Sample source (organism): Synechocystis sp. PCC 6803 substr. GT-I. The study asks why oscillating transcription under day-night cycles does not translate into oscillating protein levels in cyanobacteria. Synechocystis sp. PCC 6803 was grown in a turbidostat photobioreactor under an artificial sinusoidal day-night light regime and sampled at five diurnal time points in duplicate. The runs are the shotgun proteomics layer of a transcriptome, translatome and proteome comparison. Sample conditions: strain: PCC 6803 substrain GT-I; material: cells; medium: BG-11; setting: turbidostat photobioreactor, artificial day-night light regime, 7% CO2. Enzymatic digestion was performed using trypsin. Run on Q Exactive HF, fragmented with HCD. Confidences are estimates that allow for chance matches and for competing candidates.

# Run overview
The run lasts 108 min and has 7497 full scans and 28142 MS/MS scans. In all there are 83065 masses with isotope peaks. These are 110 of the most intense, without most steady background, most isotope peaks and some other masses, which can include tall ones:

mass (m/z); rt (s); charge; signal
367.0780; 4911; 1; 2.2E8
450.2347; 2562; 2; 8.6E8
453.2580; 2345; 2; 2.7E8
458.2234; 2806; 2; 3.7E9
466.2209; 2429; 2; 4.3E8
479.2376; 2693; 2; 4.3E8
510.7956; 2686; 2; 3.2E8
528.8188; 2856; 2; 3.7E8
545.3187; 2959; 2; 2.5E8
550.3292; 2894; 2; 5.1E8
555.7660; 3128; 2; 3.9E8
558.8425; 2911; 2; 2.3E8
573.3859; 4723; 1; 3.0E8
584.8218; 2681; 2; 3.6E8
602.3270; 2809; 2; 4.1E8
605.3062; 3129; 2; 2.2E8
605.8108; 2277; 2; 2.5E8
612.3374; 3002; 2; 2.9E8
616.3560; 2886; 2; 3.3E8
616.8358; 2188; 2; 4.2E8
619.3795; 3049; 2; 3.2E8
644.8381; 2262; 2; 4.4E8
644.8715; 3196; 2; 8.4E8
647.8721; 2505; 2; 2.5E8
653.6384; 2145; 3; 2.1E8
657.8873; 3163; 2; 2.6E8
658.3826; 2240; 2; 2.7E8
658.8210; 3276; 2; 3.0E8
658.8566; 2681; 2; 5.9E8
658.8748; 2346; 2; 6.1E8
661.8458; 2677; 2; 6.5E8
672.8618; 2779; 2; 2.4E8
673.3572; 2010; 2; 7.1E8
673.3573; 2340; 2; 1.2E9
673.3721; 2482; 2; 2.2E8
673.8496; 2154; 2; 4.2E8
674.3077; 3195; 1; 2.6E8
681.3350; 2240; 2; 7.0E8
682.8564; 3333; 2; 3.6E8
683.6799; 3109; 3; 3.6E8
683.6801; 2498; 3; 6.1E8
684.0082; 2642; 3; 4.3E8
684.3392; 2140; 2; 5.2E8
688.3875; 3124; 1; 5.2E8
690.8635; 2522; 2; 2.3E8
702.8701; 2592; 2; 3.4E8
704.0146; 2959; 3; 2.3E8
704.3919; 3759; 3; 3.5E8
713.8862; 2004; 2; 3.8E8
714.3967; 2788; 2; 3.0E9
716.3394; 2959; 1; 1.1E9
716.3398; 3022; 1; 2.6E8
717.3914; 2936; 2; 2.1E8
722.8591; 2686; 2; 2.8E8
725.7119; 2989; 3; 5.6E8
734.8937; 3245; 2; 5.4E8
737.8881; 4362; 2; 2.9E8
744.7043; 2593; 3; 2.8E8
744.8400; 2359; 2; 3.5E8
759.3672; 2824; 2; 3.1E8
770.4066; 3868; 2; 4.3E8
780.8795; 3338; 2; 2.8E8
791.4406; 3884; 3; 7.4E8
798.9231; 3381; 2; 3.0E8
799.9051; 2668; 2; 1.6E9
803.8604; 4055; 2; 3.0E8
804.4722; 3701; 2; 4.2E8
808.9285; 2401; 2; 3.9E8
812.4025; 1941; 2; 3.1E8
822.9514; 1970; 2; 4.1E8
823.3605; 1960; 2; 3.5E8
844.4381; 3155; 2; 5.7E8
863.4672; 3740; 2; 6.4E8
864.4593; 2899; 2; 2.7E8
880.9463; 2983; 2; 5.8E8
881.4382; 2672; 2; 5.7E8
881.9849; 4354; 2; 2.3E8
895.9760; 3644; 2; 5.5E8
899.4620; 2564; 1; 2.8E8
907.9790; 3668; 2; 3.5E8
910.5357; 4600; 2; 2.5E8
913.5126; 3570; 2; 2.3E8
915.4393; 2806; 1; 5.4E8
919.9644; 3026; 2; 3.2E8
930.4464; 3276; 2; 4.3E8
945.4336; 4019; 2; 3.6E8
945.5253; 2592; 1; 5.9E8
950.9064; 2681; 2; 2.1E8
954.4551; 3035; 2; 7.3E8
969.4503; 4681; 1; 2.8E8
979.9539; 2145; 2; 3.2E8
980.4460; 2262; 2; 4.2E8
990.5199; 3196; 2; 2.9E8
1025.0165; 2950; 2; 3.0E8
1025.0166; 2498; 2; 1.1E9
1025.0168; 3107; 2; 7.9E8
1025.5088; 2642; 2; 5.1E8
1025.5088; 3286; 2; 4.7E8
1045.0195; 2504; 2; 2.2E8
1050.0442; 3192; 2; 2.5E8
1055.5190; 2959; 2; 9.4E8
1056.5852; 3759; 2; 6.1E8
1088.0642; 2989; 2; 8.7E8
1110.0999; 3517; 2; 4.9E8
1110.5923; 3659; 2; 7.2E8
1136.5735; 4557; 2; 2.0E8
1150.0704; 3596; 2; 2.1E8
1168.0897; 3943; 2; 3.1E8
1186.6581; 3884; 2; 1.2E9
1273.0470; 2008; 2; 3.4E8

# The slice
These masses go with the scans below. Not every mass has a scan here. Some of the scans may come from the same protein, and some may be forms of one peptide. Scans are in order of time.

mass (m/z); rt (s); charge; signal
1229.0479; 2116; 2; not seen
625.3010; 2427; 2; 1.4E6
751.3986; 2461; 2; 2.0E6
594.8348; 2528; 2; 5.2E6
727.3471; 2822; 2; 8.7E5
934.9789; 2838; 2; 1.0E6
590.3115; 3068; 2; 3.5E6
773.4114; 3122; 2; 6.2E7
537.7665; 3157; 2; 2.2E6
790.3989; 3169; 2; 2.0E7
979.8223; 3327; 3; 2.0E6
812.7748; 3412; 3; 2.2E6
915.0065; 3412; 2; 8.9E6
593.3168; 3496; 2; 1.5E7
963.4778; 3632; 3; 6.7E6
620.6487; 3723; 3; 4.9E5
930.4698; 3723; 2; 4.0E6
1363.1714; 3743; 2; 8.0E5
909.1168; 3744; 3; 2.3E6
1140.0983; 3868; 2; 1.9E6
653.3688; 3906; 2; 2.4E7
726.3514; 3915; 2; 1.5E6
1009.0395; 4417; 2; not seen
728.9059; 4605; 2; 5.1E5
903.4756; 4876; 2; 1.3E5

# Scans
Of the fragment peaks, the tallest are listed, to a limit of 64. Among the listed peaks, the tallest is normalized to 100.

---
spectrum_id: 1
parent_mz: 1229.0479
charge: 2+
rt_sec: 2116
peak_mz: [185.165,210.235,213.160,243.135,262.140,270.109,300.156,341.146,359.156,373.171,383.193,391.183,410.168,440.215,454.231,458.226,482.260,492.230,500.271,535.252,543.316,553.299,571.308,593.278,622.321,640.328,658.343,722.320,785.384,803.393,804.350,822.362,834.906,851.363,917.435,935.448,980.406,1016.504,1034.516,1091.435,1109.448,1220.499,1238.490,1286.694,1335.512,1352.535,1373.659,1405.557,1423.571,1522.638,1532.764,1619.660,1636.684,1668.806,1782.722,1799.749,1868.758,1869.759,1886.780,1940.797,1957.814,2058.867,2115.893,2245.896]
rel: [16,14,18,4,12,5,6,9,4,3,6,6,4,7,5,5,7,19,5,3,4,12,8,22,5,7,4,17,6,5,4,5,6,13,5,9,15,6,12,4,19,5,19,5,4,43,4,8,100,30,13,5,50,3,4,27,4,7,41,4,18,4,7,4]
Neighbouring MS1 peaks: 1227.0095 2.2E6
Assigned peaks: 185.165 a(2) | 213.160 b(2) | 243.135 int LE | 262.140 y(2) | 300.156 int LEG | 359.156 int EGTA | 373.171 y(3)-H2O | 391.183 y(3) | 482.260 b(5)-H2O | 492.230 y(4) | 500.271 b(5) | 543.316 a(6) | 553.299 b(6)-H2O | 571.308 b(6) | 593.278 y(5) | 640.328 b(7)-H2O | 658.343 b(7) | 722.320 y(6) | 803.393 b(8)-H2O | 851.363 y(7) | 917.435 b(9)-H2O | 935.448 b(9) | 980.406 y(8) | 1016.504 b(10)-H2O | 1034.516 b(10) | 1091.435 y(9)-H2O | 1109.448 y(9) | 1238.490 y(10) | 1335.512 y(11)-NH3 | 1352.535 y(11) | 1405.557 y(12)-H2O | 1423.571 y(12) | 1522.638 y(13) | 1619.660 y(14)-NH3 | 1636.684 y(14) | 1782.722 y(15)-NH3 | 1799.749 y(15) | 1868.758 y(16)-H2O | 1869.759 y(16)-NH3 | 1886.780 y(16) | 1940.797 y(17)-NH3 | 1957.814 y(17) | 2058.867 y(18) | 2115.893 y(19)
Rank 1: VLEGTASYNVANEEEEETTEDK (prob. 0.99)

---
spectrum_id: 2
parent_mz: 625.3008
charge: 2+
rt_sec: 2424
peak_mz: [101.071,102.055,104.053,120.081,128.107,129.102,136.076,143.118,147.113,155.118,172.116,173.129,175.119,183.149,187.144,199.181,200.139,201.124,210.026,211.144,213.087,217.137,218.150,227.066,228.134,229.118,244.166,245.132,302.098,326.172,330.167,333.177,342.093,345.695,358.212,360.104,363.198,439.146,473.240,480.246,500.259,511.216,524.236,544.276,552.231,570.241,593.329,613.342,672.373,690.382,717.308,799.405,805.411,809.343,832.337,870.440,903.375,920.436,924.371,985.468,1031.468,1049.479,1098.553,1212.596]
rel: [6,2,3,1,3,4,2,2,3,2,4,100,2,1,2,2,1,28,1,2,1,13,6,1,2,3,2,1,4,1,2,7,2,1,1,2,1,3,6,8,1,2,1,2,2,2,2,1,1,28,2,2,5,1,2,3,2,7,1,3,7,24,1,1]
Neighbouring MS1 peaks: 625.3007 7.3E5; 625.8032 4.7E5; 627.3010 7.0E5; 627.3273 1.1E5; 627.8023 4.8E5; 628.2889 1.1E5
Assigned peaks: 102.055 E immonium | 120.081 F immonium | 129.102 y(1)-H2O | 147.113 y(1) | 173.129 a(2) | 183.149 int PL-CO | 200.139 y(2)-H2O | 201.124 b(2) | 211.144 int PL | 213.087 int DP | 218.150 y(2) | 229.118 int VE | 326.172 int DPL | 330.167 b(3) | 333.177 y(3) | 342.093 int EDD-H2O | 345.695 y(6)++ | 358.212 int PLF | 360.104 int EDD | 473.240 int DPLF | 480.246 y(4) | 544.276 int PLFDA | 593.329 y(5) | 672.373 y(6)-H2O | 690.382 y(6) | 805.411 y(7) | 920.436 y(8) | 1031.468 y(9)-H2O | 1049.479 y(9)
Rank 1: TVEDDPLFDAK (prob. 0.99)

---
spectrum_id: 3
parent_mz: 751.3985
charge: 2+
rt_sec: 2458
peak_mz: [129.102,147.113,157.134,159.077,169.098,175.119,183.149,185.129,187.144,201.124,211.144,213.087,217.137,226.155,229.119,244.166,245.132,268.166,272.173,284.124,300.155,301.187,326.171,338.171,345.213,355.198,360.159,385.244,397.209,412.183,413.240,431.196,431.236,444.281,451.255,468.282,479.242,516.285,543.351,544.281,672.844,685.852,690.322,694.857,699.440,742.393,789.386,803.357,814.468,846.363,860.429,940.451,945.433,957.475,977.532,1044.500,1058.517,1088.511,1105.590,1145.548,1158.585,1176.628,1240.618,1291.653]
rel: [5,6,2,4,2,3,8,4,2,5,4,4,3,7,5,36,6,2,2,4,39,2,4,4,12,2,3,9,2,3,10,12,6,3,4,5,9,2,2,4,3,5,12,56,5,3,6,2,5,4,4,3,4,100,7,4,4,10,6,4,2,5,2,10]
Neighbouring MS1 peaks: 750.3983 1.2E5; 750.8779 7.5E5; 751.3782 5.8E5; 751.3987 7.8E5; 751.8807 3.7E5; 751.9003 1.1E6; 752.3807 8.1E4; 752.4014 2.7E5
Assigned peaks: 129.102 y(1)-H2O | 147.113 y(1) | 183.149 a(2) | 211.144 b(2) | 226.155 y(2)-H2O | 244.166 y(2) | 284.124 int PN[Deamidated]A | 326.171 b(3) | 345.213 y(3) | 397.209 b(4) | 412.183 int PN[Deamidated]AQ | 444.281 y(4) | 543.351 y(5) | 685.852 y(13)-H2O++ | 694.857 y(13)++ | 699.440 y(7) | 742.393 p-H2O++ | 803.357 b(7) | 814.468 y(8) | 977.532 y(9) | 1058.517 b(10) | 1105.590 y(10) | 1176.628 y(11) | 1240.618 b(12)-H2O | 1291.653 y(12)
Rank 1: LPN[Deamidated]AQYN[Deamidated]GVVVTPK (prob. 0.99)

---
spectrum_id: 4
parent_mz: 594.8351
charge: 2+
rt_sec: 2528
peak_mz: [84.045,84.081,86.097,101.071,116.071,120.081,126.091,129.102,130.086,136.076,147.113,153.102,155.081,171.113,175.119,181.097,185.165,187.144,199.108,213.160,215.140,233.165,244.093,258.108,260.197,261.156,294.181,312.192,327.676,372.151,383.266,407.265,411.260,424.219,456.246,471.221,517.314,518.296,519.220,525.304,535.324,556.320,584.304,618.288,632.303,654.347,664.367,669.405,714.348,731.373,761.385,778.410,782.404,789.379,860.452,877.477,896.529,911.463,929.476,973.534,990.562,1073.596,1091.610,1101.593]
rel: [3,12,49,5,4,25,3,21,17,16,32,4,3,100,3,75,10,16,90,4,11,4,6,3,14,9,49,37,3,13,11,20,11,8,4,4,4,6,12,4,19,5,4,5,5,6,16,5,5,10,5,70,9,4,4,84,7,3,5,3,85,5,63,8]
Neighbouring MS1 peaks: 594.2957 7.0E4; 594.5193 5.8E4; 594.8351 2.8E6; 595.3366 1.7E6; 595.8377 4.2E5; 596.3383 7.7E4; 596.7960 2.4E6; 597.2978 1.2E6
Assigned peaks: 84.045 E-H2O immonium | 84.081 K-NH3 immonium | 86.097 L/I immonium | 101.071 Q immonium | 120.081 F immonium | 129.102 y(1)-H2O | 130.086 y(1)-NH3 | 147.113 y(1) | 171.113 a(2) | 181.097 b(2)-H2O | 185.165 int LV-CO | 187.144 int TL-CO | 199.108 b(2) | 213.160 int LV | 215.140 int TL | 244.093 int NE | 258.108 int EQ | 260.197 y(2) | 294.181 b(3)-H2O | 312.192 b(3) | 372.151 int NEQ | 383.266 a(4) | 407.265 y(3) | 411.260 b(4) | 456.246 int LVNE | 471.221 int VNEQ | 517.314 y(4)-H2O | 518.296 y(4)-NH3 | 519.220 int NEQF | 525.304 b(5) | 535.324 y(4) | 654.347 b(6) | 664.367 y(5) | 761.385 y(6)-NH3 | 778.410 y(6) | 782.404 b(7) | 860.452 y(7)-NH3 | 877.477 y(7) | 911.463 b(8)-H2O | 929.476 b(8) | 973.534 y(8)-NH3 | 990.562 y(8) | 1073.596 y(9)-H2O | 1091.610 y(9)
Rank 1: PTLVNEQFLK (prob. 0.99)

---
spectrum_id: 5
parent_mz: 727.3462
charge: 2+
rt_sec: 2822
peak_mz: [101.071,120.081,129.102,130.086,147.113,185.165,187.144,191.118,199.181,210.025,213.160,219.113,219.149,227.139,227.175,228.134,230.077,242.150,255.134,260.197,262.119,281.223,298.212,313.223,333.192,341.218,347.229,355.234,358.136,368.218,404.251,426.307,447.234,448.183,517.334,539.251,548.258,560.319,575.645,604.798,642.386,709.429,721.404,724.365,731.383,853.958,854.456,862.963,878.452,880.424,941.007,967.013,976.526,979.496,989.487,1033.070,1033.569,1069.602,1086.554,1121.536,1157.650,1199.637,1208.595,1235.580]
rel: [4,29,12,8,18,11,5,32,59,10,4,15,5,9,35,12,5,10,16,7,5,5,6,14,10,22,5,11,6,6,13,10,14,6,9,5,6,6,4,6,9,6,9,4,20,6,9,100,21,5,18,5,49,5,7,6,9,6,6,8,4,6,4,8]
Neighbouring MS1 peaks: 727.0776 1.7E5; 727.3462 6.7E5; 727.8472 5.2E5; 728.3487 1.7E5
Assigned peaks: 101.071 Q immonium | 120.081 F immonium | 129.102 y(1)-H2O | 130.086 y(1)-NH3 | 147.113 y(1) | 191.118 a(2) | 219.113 b(2) | 333.192 y(2) | 358.136 int NDQ | 447.234 y(3) | 448.183 b(4) | 560.319 y(4) | 731.383 y(6) | 878.452 y(7) | 989.487 y(8)-NH3 | 1121.536 y(9) | 1235.580 y(10)
Rank 1: AFNDQFGNINWK (prob. 0.99)
Likely also present: ILAGVPADRQPEAETLLGSIK (3+), giving 227.175 b(2) | 260.197 y(2) | 298.212 b(3) | 347.229 y(3) | 355.234 b(4) | 404.251 y(4) | 517.334 y(5)

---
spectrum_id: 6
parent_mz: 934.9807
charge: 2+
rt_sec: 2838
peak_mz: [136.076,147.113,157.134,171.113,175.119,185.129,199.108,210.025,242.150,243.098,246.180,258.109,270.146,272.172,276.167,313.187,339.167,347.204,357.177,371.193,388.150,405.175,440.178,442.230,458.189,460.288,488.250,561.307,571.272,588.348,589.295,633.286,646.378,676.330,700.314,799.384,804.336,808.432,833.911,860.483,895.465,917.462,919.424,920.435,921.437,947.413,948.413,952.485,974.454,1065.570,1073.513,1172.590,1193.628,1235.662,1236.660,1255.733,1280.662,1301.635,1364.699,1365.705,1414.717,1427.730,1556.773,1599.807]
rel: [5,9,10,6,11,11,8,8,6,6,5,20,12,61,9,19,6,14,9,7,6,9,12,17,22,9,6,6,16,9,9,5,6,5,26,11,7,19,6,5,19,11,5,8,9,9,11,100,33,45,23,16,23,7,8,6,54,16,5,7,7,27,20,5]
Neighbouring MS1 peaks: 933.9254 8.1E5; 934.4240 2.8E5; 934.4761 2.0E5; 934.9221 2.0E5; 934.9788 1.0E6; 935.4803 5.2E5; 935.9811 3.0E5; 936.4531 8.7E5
Assigned peaks: 136.076 Y immonium | 157.134 a(2) | 171.113 int LG | 175.119 y(1) | 185.129 b(2) | 242.150 int LQ | 258.109 int QE | 276.167 y(2) | 313.187 b(3) | 347.204 y(3) | 371.193 int LQE | 405.175 int QEF | 442.230 b(4) | 460.288 y(4) | 561.307 a(5) | 588.348 y(5) | 589.295 b(5) | 676.330 b(6) | 808.432 y(7) | 833.911 y(15)-H2O++ | 895.465 y(8) | 952.485 y(9) | 1065.570 y(10) | 1193.628 y(11) | 1280.662 y(12) | 1427.730 y(13) | 1556.773 y(14)
Rank 1: ALQEFSQLGSGYQLATR (prob. 0.99)

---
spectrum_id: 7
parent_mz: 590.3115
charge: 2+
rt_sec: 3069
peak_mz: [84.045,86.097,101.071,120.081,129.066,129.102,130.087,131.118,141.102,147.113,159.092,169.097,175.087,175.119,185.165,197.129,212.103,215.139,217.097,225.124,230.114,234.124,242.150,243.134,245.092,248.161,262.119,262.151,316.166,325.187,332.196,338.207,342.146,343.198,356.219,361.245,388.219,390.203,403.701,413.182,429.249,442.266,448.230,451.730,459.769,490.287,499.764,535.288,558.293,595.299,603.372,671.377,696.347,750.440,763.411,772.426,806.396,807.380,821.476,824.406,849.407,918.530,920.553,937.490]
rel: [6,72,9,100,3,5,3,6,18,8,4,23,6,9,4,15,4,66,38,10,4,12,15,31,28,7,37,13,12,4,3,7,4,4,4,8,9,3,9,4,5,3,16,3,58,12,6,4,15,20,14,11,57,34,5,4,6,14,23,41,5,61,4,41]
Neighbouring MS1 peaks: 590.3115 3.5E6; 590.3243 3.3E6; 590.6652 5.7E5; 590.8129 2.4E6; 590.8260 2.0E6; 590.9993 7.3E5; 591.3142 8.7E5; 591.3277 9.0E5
Assigned peaks: 84.045 E-H2O immonium | 86.097 L/I immonium | 101.071 Q immonium | 120.081 F immonium | 159.092 W immonium | 175.119 y(1) | 212.103 int QT-H2O | 215.139 a(2) | 225.124 b(2)-H2O | 230.114 int QT | 242.150 int LQ | 243.134 b(2) | 262.151 y(2) | 325.187 int LQT-H2O | 338.207 b(3)-H2O | 343.198 int LQT | 356.219 b(3) | 403.701 y(6)-H2O++ | 448.230 y(3) | 595.299 y(4) | 696.347 y(5) | 806.396 y(6)-H2O | 807.380 y(6)-NH3 | 824.406 y(6) | 937.490 y(7)
Rank 1: EILQTFWSR (prob. 0.99)
Likely also present: FNPAFLELTK (2+), giving 147.113 y(1) | 248.161 y(2) | 262.119 b(2) | 361.245 y(3) | 490.287 y(4) | 603.372 y(5) | 750.440 y(6) | 821.476 y(7) | 918.530 y(8)

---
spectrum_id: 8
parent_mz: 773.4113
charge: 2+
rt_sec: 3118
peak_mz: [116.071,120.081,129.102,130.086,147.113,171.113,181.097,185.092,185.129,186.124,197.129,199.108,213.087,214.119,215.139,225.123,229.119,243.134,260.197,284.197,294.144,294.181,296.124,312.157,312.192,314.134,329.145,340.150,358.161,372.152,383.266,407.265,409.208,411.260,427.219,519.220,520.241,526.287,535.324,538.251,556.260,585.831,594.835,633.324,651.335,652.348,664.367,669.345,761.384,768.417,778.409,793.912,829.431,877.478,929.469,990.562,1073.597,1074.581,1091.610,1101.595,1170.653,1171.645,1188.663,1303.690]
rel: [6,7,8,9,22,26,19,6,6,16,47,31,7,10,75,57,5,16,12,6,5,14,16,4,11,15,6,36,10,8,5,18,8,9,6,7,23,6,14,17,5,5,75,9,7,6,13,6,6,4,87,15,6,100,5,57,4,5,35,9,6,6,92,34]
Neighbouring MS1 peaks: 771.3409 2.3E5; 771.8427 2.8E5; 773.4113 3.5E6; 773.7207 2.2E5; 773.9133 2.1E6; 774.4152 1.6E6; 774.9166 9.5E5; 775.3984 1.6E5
Against scan 4, this peptide measures about 357.15 Da heavier. Shared peaks include that scan's y(2), y(3), y(4), y(5), y(6), y(7), y(8) and y(9). Shifted by that mass: that scan's b(2) to 556.260 (b(5) here), b(3) to 669.345 (b(6) here), b(4) to 768.417 (b(7) here).
Assigned peaks: 120.081 F immonium | 129.102 y(1)-H2O | 130.086 y(1)-NH3 | 147.113 y(1) | 171.113 int PT-CO | 181.097 int PT-H2O | 185.092 int DP-CO | 186.124 int VN-CO | 199.108 int PT | 213.087 int DP | 214.119 int VN | 215.139 a(2) | 225.123 b(2)-H2O | 229.119 int LD | 243.134 b(2) | 260.197 y(2) | 294.181 int PTL-H2O | 296.124 int DPT-H2O | 312.192 int PTL | 314.134 int DPT | 340.150 b(3)-H2O | 358.161 b(3) | 372.152 int NEQ | 407.265 y(3) | 411.260 int PTLV | 427.219 int LDPT | 519.220 int NEQF | 535.324 y(4) | 538.251 b(5)-H2O | 556.260 b(5) | 585.831 y(10)-H2O++ | 594.835 y(10)++ | 651.335 b(6)-H2O | 652.348 y(11)++ | 664.367 y(5) | 669.345 b(6) | 761.384 y(6)-NH3 | 768.417 b(7) | 778.409 y(6) | 877.478 y(7) | 990.562 y(8) | 1073.597 y(9)-H2O | 1074.581 y(9)-NH3 | 1091.610 y(9) | 1170.653 y(10)-H2O | 1171.645 y(10)-NH3 | 1188.663 y(10) | 1303.690 y(11)
Rank 1: ELDPTLVNEQFLK (prob. 0.99)

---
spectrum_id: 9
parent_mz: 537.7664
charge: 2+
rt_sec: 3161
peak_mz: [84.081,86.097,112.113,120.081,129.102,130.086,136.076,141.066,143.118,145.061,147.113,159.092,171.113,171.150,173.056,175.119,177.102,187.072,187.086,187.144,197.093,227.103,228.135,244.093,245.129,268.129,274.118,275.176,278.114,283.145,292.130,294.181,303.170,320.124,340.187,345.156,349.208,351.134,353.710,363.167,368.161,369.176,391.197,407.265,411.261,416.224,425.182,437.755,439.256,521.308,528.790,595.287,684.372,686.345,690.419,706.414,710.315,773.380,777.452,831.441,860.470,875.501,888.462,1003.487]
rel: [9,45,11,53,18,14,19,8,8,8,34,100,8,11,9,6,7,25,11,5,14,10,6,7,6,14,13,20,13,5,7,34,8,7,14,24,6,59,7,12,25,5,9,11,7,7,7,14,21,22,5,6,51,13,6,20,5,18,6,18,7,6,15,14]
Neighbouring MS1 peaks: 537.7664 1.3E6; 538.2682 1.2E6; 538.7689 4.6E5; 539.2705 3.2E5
Assigned peaks: 84.081 K-NH3 immonium | 86.097 L/I immonium | 120.081 F immonium | 129.102 y(1)-H2O | 130.086 y(1)-NH3 | 136.076 Y immonium | 147.113 y(1) | 187.072 b(2) | 244.093 b(3) | 294.181 y(2) | 320.124 int N[Deamidated]GF | 368.161 int GFY | 391.197 int YNI | 407.265 y(3) | 416.224 y(6)++ | 425.182 int FYN | 521.308 y(4) | 684.372 y(5) | 831.441 y(6) | 888.462 y(7) | 1003.487 y(8)
Rank 1: AN[Deamidated]GFYNIFK (prob. 0.99)

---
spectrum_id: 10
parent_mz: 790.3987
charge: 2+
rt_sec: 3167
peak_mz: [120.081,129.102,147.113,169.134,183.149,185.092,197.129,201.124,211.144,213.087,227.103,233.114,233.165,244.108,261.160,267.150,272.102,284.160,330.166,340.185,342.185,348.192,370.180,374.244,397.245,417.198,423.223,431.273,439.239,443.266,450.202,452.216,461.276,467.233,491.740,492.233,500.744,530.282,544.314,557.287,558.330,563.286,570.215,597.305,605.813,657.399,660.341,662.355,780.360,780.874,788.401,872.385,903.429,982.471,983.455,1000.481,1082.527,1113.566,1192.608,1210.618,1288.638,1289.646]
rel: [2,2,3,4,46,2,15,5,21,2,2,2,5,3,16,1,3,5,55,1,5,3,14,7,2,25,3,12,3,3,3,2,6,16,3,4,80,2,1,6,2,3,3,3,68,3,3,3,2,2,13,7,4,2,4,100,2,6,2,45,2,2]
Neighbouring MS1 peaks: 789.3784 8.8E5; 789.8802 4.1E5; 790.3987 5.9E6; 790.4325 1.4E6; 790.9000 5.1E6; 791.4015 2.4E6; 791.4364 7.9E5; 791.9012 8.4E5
Assigned peaks: 129.102 y(1)-H2O | 147.113 y(1) | 183.149 int IP-CO | 185.092 int PD-CO | 211.144 int IP | 213.087 int PD | 342.185 a(3) | 370.180 b(3) | 423.223 int PLPD | 431.273 y(4) | 439.239 a(4) | 452.216 y(8)++ | 467.233 b(4) | 491.740 y(9)-H2O++ | 492.233 y(9)-NH3++ | 500.744 y(9)++ | 557.287 y(10)++ | 570.215 int PDQND | 597.305 y(11)-NH3++ | 605.813 y(11)++ | 660.341 y(6) | 662.355 y(12)++ | 788.401 y(7) | 903.429 y(8) | 982.471 y(9)-H2O | 983.455 y(9)-NH3 | 1000.481 y(9) | 1113.566 y(10) | 1192.608 y(11)-H2O | 1210.618 y(11)
Rank 1: C[Pyro-carbamidomethyl]LIPLPDQNDGARK (prob. 0.75)

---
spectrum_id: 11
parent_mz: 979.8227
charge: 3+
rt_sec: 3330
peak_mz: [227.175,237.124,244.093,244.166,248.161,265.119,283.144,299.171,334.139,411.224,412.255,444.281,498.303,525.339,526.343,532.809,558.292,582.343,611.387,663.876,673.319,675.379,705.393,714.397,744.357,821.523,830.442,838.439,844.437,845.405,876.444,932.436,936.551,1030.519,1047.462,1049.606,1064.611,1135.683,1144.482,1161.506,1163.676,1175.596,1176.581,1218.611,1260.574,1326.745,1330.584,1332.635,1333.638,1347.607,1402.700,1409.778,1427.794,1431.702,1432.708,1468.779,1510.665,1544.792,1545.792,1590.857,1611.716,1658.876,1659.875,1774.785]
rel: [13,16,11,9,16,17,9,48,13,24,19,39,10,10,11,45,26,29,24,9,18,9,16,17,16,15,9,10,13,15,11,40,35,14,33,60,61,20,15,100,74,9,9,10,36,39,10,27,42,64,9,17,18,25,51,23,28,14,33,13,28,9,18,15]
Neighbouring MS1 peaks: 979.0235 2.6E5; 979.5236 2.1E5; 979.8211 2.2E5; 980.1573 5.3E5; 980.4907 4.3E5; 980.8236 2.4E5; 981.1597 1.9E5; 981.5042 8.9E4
Assigned peaks: 227.175 b(2) | 237.124 int YT-CO | 244.093 int DQ | 248.161 y(2) | 265.119 int YT | 334.139 int ADF | 411.224 y(3) | 498.303 b(4) | 532.809 b(9)++ | 558.292 y(4) | 582.343 b(10)++ | 611.387 b(5) | 663.876 b(11)++ | 673.319 y(5) | 705.393 b(12)-H2O++ | 714.397 b(12)++ | 744.357 y(6) | 821.523 b(7) | 830.442 b(14)-H2O++ | 845.405 y(7) | 932.436 y(8) | 936.551 b(8) | 1047.462 y(9) | 1064.611 b(9) | 1135.683 a(10) | 1144.482 y(10)-NH3 | 1161.506 y(10) | 1163.676 b(10) | 1260.574 y(11) | 1326.745 b(11) | 1330.584 y(12)-NH3 | 1347.607 y(12) | 1409.778 b(12)-H2O | 1427.794 b(12) | 1510.665 y(13) | 1590.857 b(13) | 1611.716 y(14) | 1659.875 b(14)-H2O | 1774.785 y(15)
Rank 1: LIDRLPLDQVYTYSVNDSTADFYTK (prob. 0.99)

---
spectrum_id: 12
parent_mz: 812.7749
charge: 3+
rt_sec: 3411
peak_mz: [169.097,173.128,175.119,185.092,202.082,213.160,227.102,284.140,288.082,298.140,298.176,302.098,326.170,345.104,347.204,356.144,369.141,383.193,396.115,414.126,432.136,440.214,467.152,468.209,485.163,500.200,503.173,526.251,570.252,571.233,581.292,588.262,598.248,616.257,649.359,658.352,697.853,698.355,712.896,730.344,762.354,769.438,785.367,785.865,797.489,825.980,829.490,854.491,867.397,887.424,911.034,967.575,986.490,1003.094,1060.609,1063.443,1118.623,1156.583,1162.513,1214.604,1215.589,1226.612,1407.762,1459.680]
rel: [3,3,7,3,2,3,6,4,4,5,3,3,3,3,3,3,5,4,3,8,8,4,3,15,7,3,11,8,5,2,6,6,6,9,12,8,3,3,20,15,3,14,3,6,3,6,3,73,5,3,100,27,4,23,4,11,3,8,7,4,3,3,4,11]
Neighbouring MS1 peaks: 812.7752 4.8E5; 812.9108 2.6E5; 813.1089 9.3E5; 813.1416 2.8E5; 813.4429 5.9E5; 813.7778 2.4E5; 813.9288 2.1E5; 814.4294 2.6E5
Assigned peaks: 175.119 y(1) | 185.092 int PS | 202.082 b(3) | 227.102 int EP | 288.082 int GN[Deamidated]D | 298.176 int IPS | 302.098 int N[Deamidated]DA | 345.104 int GGN[Deamidated]D | 414.126 b(5)-H2O | 432.136 b(5) | 485.163 b(6)-H2O | 503.173 b(6) | 588.262 a(7) | 598.248 b(7)-H2O | 616.257 b(7) | 712.896 y(13)++ | 769.438 y(14)++ | 797.489 y(7) | 825.980 y(15)++ | 854.491 y(16)++ | 911.034 y(17)++ | 967.575 y(18)++ | 1003.094 y(19)++ | 1060.609 y(20)++ | 1407.762 y(13)-NH3
Rank 1: SGGN[Deamidated]DAIIGIIPSASREPLLIGER (prob. 0.90)

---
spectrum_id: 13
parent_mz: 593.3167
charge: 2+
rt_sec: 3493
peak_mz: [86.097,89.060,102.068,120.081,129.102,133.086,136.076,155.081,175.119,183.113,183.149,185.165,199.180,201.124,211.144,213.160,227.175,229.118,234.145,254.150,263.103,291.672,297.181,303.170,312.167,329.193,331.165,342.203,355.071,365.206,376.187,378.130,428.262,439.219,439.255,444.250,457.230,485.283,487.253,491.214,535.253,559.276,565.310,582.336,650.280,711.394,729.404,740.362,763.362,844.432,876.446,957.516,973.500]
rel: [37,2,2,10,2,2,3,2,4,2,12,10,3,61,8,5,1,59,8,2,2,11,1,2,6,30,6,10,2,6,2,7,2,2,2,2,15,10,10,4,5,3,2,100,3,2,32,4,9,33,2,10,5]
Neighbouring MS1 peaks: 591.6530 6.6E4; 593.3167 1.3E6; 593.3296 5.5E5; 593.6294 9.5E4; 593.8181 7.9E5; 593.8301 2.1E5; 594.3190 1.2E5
Assigned peaks: 86.097 L/I immonium | 120.081 F immonium | 155.081 int PG | 175.119 y(1) | 199.180 int LL-CO | 201.124 a(2) | 227.175 int LL | 229.118 b(2) | 254.150 int PGV | 263.103 int DF | 291.672 y(6)++ | 312.167 y(3)-NH3 | 329.193 y(3) | 342.203 b(3) | 365.206 y(7)++ | 376.187 int LDF | 428.262 y(4) | 439.219 b(4)-H2O | 457.230 b(4) | 485.283 y(5) | 565.310 y(6)-NH3 | 582.336 y(6) | 729.404 y(7) | 740.362 b(7)-H2O | 844.432 y(8) | 957.516 y(9)
Rank 1: DLLDFPGVPGR (prob. 0.99)

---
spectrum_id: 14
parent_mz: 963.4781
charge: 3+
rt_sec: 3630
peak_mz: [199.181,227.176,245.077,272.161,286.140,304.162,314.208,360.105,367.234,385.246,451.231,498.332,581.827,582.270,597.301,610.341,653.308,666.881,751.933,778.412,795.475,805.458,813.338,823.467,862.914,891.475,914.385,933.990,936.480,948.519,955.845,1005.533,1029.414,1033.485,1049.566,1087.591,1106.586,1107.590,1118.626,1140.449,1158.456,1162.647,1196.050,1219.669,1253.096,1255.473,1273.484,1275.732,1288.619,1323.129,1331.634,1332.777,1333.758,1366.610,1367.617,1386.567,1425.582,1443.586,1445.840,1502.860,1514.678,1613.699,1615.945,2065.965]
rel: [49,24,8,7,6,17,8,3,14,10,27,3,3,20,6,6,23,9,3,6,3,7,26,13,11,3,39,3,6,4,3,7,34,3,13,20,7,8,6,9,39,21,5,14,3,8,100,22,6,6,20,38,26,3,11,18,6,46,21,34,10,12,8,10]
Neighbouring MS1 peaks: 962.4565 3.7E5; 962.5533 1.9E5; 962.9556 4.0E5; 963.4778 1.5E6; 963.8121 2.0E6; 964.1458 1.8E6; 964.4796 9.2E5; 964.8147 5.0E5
Assigned peaks: 199.181 a(2) | 227.176 b(2) | 245.077 int DE | 272.161 int LSA | 286.140 int GID | 304.162 y(2) | 314.208 b(3) | 360.105 int DED | 367.234 b(4)-H2O | 385.246 b(4) | 451.231 y(3) | 498.332 b(5) | 581.827 b(11)++ | 582.270 y(4) | 653.308 y(5) | 666.881 b(13)++ | 751.933 b(15)++ | 795.475 a(8) | 805.458 b(8)-H2O | 813.338 y(6) | 823.467 b(8) | 914.385 y(7) | 1029.414 y(8) | 1033.485 y(18)++ | 1049.566 b(10) | 1140.449 y(9)-H2O | 1158.456 y(9) | 1162.647 b(11) | 1196.050 y(21)++ | 1255.473 y(10)-H2O | 1273.484 y(10) | 1275.732 b(12) | 1331.634 y(24)++ | 1386.567 y(11) | 1425.582 y(12)-H2O | 1443.586 y(12) | 1445.840 b(14) | 1502.860 b(15) | 1613.699 y(14) | 1615.945 b(16) | 2065.965 y(18)
Rank 1: LLSAISTHPELLGLGIDEDTC[Carbamidomethyl]AMFER (prob. 0.99)

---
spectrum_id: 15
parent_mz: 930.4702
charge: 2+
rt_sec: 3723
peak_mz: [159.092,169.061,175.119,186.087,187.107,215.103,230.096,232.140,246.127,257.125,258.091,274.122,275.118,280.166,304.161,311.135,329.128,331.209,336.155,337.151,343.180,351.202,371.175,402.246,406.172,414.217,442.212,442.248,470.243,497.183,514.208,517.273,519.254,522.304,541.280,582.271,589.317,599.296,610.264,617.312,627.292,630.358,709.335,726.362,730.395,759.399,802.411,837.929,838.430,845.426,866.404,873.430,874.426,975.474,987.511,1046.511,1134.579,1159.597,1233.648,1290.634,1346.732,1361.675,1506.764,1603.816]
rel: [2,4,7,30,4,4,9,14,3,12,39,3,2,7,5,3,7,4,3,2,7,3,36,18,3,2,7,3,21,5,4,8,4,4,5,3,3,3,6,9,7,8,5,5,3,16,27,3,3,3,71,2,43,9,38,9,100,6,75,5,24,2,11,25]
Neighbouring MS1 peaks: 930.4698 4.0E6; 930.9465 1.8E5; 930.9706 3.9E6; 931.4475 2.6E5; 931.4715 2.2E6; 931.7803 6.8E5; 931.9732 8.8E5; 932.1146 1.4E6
Assigned peaks: 169.061 b(2)-NH3 | 175.119 y(1) | 186.087 b(2) | 230.096 int PC[Carbamidomethyl]-CO | 232.140 y(2) | 246.127 int C[Carbamidomethyl]I-CO | 257.125 b(3) | 258.091 int PC[Carbamidomethyl] | 274.122 int C[Carbamidomethyl]I | 329.128 int APC[Carbamidomethyl] | 331.209 y(3) | 337.151 b(4)-NH3 | 371.175 int PC[Carbamidomethyl]I | 402.246 y(4) | 442.212 int APC[Carbamidomethyl]I | 470.243 int PC[Carbamidomethyl]IV | 497.183 b(5)-NH3 | 514.208 b(5) | 517.273 y(5) | 599.296 a(6) | 610.264 b(6)-NH3 | 617.312 int PC[Carbamidomethyl]IVF | 627.292 b(6) | 630.358 y(6) | 709.335 b(7)-NH3 | 726.362 b(7) | 730.395 int PC[Carbamidomethyl]IVFI | 759.399 y(7) | 802.411 y(14)++ | 837.929 y(15)++ | 838.430 y(15)++ 13C | 873.430 b(8) | 874.426 y(8) | 987.511 y(9) | 1134.579 y(10) | 1233.648 y(11) | 1346.732 y(12) | 1506.764 y(13) | 1603.816 y(14)
Rank 1: ANAPC[Carbamidomethyl]IVFIDEIDAVGR (prob. 0.99)

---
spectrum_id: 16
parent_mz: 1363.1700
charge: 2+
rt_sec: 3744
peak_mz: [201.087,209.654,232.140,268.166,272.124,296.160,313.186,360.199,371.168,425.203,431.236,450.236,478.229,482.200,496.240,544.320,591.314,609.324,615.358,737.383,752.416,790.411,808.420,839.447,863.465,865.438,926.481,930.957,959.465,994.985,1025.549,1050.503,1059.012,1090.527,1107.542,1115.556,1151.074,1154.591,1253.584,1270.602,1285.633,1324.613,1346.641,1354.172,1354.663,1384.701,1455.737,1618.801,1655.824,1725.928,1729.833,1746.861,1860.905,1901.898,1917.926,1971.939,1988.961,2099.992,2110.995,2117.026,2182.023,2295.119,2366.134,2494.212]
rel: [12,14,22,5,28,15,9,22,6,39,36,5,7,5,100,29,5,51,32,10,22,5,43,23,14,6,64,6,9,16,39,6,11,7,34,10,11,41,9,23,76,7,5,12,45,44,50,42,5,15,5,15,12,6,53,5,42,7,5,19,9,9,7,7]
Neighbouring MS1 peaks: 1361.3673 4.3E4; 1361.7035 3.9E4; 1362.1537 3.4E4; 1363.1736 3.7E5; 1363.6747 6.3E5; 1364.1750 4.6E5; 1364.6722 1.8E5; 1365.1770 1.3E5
Assigned peaks: 201.087 int AE | 232.140 y(2) | 268.166 a(3) | 272.124 int AEA | 296.160 b(3) | 313.186 int ALQ | 360.199 y(3) | 371.168 int QAGN | 425.203 b(4) | 431.236 y(4) | 478.229 b(5)-H2O | 496.240 b(5) | 544.320 y(5) | 591.314 b(6)-H2O | 609.324 b(6) | 615.358 y(6) | 737.383 b(7) | 752.416 y(7) | 790.411 b(8)-H2O | 808.420 b(8) | 839.447 y(8) | 865.438 b(9) | 926.481 y(9) | 930.957 y(17)++ | 959.465 y(18)++ | 994.985 y(19)++ | 1025.549 y(10) | 1050.503 y(20)-NH3++ | 1059.012 y(20)++ | 1107.542 b(11) | 1115.556 y(21)++ | 1151.074 y(22)++ | 1154.591 y(11) | 1253.584 b(12)-NH3 | 1270.602 b(12) | 1285.633 y(12) | 1324.613 b(13)-NH3 | 1354.172 p-H2O++ | 1354.663 p-NH3++ | 1384.701 y(13) | 1455.737 y(14) | 1618.801 y(15) | 1729.833 y(16)-NH3 | 1746.861 y(16) | 1860.905 y(17) | 1917.926 y(18) | 1971.939 y(19)-NH3 | 1988.961 y(19) | 2099.992 y(20)-NH3 | 2110.995 b(20) | 2117.026 y(20) | 2182.023 b(21) | 2295.119 b(22) | 2366.134 b(23) | 2494.212 b(24)
Rank 1: [Gln->pyro-Glu]-QLAEALQAGNQYAVMEVSSHALAQGR (prob. 0.99)

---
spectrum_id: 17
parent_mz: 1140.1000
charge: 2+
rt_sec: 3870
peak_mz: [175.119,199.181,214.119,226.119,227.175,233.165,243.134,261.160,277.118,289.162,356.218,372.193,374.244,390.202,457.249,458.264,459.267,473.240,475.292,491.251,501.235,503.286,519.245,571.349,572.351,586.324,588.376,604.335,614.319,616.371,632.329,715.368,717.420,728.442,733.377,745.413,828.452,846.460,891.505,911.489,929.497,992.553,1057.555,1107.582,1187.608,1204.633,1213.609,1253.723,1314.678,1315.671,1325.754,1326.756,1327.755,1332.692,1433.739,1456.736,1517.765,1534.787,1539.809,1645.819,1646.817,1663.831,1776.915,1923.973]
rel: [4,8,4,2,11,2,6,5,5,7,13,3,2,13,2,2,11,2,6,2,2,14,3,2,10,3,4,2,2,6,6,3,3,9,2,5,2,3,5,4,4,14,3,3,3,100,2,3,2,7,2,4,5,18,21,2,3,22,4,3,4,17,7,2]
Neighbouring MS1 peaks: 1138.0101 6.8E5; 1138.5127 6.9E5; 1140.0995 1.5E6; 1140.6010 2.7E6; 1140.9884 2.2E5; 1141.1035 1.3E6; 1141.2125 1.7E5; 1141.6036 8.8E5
Assigned peaks: 175.119 y(1) | 199.181 a(2) | 226.119 int QP | 227.175 b(2) | 233.165 int FL-CO | 243.134 int LE | 261.160 int FL | 277.118 int EF | 289.162 y(2) | 356.218 b(3) | 372.193 int LEF-H2O | 390.202 int LEF | 459.267 y(4) | 475.292 a(4) | 491.251 int FLET | 503.286 b(4) | 519.245 int EFLE | 572.351 y(5) | 588.376 a(5) | 616.371 b(5) | 717.420 a(6) | 728.442 y(7) | 745.413 b(6) | 828.452 b(7)-H2O | 846.460 b(7) | 891.505 y(8) | 929.497 b(8)-H2O | 992.553 y(9) | 1057.555 b(9)-H2O | 1107.582 y(10) | 1187.608 y(11)-NH3 | 1204.633 y(11) | 1314.678 y(12)-H2O | 1315.671 y(12)-NH3 | 1332.692 y(12) | 1433.739 y(13) | 1517.765 y(14)-NH3 | 1534.787 y(14) | 1645.819 y(15)-H2O | 1646.817 y(15)-NH3 | 1663.831 y(15) | 1776.915 y(16) | 1923.973 y(17)
Rank 1: LLEFLETTQPDTYGVLGINR (prob. 0.99)

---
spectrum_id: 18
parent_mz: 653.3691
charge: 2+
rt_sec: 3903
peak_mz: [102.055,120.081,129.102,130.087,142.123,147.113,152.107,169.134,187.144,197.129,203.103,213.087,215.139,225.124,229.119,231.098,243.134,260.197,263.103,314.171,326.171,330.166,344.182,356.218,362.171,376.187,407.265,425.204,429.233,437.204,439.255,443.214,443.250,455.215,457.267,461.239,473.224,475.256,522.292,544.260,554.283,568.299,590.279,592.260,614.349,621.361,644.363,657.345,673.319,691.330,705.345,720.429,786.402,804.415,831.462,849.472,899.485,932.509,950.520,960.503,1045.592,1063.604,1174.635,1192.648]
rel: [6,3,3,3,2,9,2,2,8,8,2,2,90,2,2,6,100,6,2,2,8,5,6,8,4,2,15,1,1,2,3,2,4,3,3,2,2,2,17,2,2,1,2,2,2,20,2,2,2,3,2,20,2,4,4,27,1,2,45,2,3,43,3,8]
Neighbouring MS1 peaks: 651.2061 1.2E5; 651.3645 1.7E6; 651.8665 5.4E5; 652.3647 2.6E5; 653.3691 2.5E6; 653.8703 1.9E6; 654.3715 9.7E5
Assigned peaks: 102.055 E immonium | 120.081 F immonium | 129.102 y(1)-H2O | 130.087 y(1)-NH3 | 147.113 y(1) | 203.103 int TE-CO | 213.087 int TE-H2O | 215.139 a(2) | 225.124 b(2)-H2O | 229.119 int EV | 231.098 int TE | 243.134 b(2) | 260.197 y(2) | 263.103 int DF | 314.171 int VVD | 326.171 int ELT-H2O | 330.166 int TEV | 344.182 int ELT | 356.218 b(3) | 362.171 int VDF | 376.187 int DFL | 407.265 y(3) | 429.233 int TEVV | 439.255 b(4)-H2O | 443.214 int EVVD | 443.250 int LTEV | 457.267 b(4) | 461.239 int VVDF | 473.224 int ELTE | 475.256 int VDFL | 522.292 y(4) | 568.299 b(5)-H2O | 621.361 y(5) | 644.363 p-H2O++ | 720.429 y(6) | 831.462 y(7)-H2O | 849.472 y(7) | 932.509 y(8)-H2O | 950.520 y(8) | 1045.592 y(9)-H2O | 1063.604 y(9) | 1174.635 y(10)-H2O | 1192.648 y(10)
Rank 1: LELTEVVDFLK (prob. 0.99)

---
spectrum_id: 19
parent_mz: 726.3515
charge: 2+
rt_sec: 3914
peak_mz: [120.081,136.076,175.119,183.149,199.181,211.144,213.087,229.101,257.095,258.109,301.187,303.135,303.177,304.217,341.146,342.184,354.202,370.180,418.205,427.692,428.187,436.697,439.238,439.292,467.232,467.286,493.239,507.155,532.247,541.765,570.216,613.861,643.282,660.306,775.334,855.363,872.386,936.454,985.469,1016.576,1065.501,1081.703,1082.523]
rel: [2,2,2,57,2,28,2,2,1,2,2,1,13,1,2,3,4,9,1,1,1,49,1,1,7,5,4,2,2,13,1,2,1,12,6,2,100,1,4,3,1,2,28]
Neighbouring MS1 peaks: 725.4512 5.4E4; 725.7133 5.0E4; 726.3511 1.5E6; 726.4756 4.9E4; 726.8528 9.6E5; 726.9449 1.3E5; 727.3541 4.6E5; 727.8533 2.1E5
Assigned peaks: 175.119 y(1) | 183.149 int IP-CO | 211.144 int IP | 213.087 int PD | 229.101 a(2) | 257.095 b(2) | 303.177 y(3) | 341.146 int PDQ | 342.184 a(3) | 370.180 b(3) | 418.205 y(4) | 427.692 y(8)-H2O++ | 428.187 y(8)-NH3++ | 436.697 y(8)++ | 439.238 a(4) | 467.232 b(4) | 493.239 y(9)++ | 532.247 y(5) | 541.765 y(10)++ | 570.216 int PDQND | 643.282 y(6)-NH3 | 660.306 y(6) | 775.334 y(7) | 855.363 y(8)-NH3 | 872.386 y(8) | 985.469 y(9) | 1065.501 y(10)-NH3 | 1082.523 y(10)
Rank 1: C[Pyro-carbamidomethyl]LIPLPDQNDGAR (prob. 0.75)

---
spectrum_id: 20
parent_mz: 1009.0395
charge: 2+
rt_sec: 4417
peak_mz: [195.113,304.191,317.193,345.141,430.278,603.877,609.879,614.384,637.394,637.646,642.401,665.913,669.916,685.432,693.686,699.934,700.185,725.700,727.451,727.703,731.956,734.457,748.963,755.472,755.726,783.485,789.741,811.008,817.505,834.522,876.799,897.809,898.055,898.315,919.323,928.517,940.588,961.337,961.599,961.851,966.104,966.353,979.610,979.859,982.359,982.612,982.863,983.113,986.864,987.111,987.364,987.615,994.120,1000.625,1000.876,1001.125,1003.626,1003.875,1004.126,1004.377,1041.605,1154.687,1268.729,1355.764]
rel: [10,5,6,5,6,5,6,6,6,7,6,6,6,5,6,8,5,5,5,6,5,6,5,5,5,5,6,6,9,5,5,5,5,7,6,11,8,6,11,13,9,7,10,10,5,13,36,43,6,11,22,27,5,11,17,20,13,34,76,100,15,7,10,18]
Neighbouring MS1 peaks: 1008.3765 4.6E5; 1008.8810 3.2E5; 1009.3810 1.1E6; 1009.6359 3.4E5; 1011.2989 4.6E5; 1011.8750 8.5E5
Assigned peaks: 317.193 y(3) | 430.278 y(4) | 685.432 y(7) | 928.517 y(9) | 1041.605 y(10) | 1154.687 y(11) | 1268.729 y(12) | 1355.764 y(13)
Rank 1: GFTGADLSNLLNEAAILAAR (prob. 0.90)

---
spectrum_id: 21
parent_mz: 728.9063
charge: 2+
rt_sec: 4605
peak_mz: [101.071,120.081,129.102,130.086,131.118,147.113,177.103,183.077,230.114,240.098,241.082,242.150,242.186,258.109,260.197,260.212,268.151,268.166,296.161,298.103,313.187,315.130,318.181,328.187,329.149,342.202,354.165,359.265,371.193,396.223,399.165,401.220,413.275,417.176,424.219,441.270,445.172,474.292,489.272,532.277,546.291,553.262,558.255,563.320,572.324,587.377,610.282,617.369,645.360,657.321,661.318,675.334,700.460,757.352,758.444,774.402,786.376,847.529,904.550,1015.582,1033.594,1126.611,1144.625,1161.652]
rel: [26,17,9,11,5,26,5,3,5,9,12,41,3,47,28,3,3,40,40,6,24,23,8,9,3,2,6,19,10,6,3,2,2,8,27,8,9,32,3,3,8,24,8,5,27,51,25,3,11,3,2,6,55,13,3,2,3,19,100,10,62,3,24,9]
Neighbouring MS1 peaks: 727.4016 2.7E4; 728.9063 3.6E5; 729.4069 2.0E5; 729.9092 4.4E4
Assigned peaks: 101.071 Q immonium | 120.081 F immonium | 129.102 y(1)-H2O | 130.086 y(1)-NH3 | 147.113 y(1) | 183.077 b(2) | 230.114 int QE-CO | 240.098 int QE-H2O | 242.150 int IQ | 242.186 y(2)-H2O | 258.109 int QE | 260.197 y(2) | 268.166 a(3) | 296.161 b(3) | 313.187 int AIQ | 315.130 int QEG | 318.181 int GFI | 328.187 int LDV | 342.202 int ILD | 359.265 y(3) | 371.193 int IQE | 396.223 a(4) | 424.219 b(4) | 441.270 int ILDV | 474.292 y(4) | 489.272 int FILD | 553.262 b(5) | 572.324 y(10)-H2O++ | 587.377 y(5) | 610.282 b(6) | 700.460 y(6) | 757.352 b(7) | 847.529 y(7) | 904.550 y(8) | 1015.582 y(9)-H2O | 1033.594 y(9) | 1144.625 y(10)-NH3 | 1161.652 y(10)
Rank 1: [Gln->pyro-Glu]-QAIQEGFILDVLK (prob. 0.99)

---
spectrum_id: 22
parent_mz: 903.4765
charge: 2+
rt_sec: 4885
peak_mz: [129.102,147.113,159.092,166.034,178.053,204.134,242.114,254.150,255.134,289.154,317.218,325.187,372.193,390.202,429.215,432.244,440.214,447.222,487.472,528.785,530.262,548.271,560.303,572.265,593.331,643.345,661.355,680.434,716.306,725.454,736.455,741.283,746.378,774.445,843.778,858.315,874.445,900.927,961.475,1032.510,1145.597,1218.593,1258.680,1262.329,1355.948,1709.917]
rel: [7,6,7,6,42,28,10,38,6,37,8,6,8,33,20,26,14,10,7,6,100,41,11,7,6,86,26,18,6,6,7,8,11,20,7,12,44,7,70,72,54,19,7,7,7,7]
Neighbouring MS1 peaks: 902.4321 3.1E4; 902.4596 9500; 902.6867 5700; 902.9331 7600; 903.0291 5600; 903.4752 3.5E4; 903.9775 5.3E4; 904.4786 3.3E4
Assigned peaks: 129.102 y(1)-H2O | 147.113 y(1) | 159.092 W immonium | 204.134 y(2) | 289.154 b(2) | 317.218 y(3) | 372.193 b(3)-H2O | 390.202 b(3) | 429.215 b(4)-H2O | 432.244 y(4) | 447.222 b(4) | 530.262 b(5)-H2O | 548.271 b(5) | 560.303 y(5) | 643.345 b(6)-H2O | 661.355 b(6) | 746.378 y(6) | 774.445 b(7) | 874.445 y(8) | 961.475 y(9) | 1032.510 y(10) | 1145.597 y(11) | 1258.680 y(12)
Rank 1: [Formyl]-FITGTLLASGAWQDLGK (prob. 0.90)

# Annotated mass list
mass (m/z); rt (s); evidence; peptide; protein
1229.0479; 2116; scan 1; VLEGTASYNVANEEEEETTEDK; Type I site-specific deoxyribonuclease chain R (Q6ZE43)
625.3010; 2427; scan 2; TVEDDPLFDAK; Type I site-specific deoxyribonuclease chain R (Q6ZE43)
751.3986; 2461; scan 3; LPN[Deamidated]AQYN[Deamidated]GVVVTPK; Slr0552 protein (Q55514)
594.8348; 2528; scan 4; PTLVNEQFLK; Slr0552 protein (Q55514)
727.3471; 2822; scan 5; AFNDQFGNINWK; Type I site-specific deoxyribonuclease chain R (Q6ZE43)
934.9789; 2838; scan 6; ALQEFSQLGSGYQLATR; mfd
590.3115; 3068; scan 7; EILQTFWSR; cphB
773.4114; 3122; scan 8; ELDPTLVNEQFLK; Slr0552 protein (Q55514)
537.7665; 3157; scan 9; AN[Deamidated]GFYNIFK; slr1419
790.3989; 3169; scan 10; C[Pyro-carbamidomethyl]LIPLPDQNDGARK (uncertain); Slr0552 protein (Q55514), if the peptide is right
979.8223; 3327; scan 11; LIDRLPLDQVYTYSVNDSTADFYTK; murE
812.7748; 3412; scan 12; SGGN[Deamidated]DAIIGIIPSASREPLLIGER; cphB
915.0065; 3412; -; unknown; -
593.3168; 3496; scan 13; DLLDFPGVPGR; murE
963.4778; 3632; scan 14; LLSAISTHPELLGLGIDEDTC[Carbamidomethyl]AMFER; cphB
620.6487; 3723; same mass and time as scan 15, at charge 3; ANAPC[Carbamidomethyl]IVFIDEIDAVGR; ftsH3
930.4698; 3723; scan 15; ANAPC[Carbamidomethyl]IVFIDEIDAVGR; ftsH3
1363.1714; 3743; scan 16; [Gln->pyro-Glu]-QLAEALQAGNQYAVMEVSSHALAQGR; murE
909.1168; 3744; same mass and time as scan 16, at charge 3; [Gln->pyro-Glu]-QLAEALQAGNQYAVMEVSSHALAQGR; murE
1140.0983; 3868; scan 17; LLEFLETTQPDTYGVLGINR; Type I site-specific deoxyribonuclease chain R (Q6ZE43)
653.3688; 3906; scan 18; LELTEVVDFLK; ftsH3
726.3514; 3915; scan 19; C[Pyro-carbamidomethyl]LIPLPDQNDGAR (uncertain); Slr0552 protein (Q55514), if the peptide is right
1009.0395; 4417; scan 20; GFTGADLSNLLNEAAILAAR; ftsH3
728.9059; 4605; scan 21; [Gln->pyro-Glu]-QAIQEGFILDVLK; Type I site-specific deoxyribonuclease chain R (Q6ZE43)
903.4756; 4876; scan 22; [Formyl]-FITGTLLASGAWQDLGK; Slr0552 protein (Q55514)

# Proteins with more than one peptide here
- Scans 1, 2, 5, 17 and 21: 5 peptides of Type I site-specific deoxyribonuclease chain R (sll8049, Q6ZE43). These scans cover residues 44-63, 425-446, 500-512, 526-536 and 891-902 of its 989 residues.
- Scans 3, 4, 8 and 22: 4 peptides of Slr0552 protein (slr0552, Q55514). These scans cover residues 29-41, 107-120 and 135-151 of its 244 residues. Scans 10 and 19 may belong here too.
- Scans 7, 12 and 14: 3 peptides of Cyanophycinase (cphB, P73832). These scans cover residues 23-55 and 184-209 of its 271 residues.
- Scans 11, 13 and 16: 3 peptides of UDP-N-acetylmuramoyl-L-alanyl-D-glutamate--2,6-diaminopimelate ligase (murE, Q55469). These scans cover residues 178-203, 260-284 and 339-349 of its 505 residues.
- Scans 15, 18 and 20: 3 peptides of ATP-dependent zinc metalloprotease FtsH 3 (ftsH3, P72991). These scans cover residues 171-181, 251-267 and 364-383 of its 616 residues.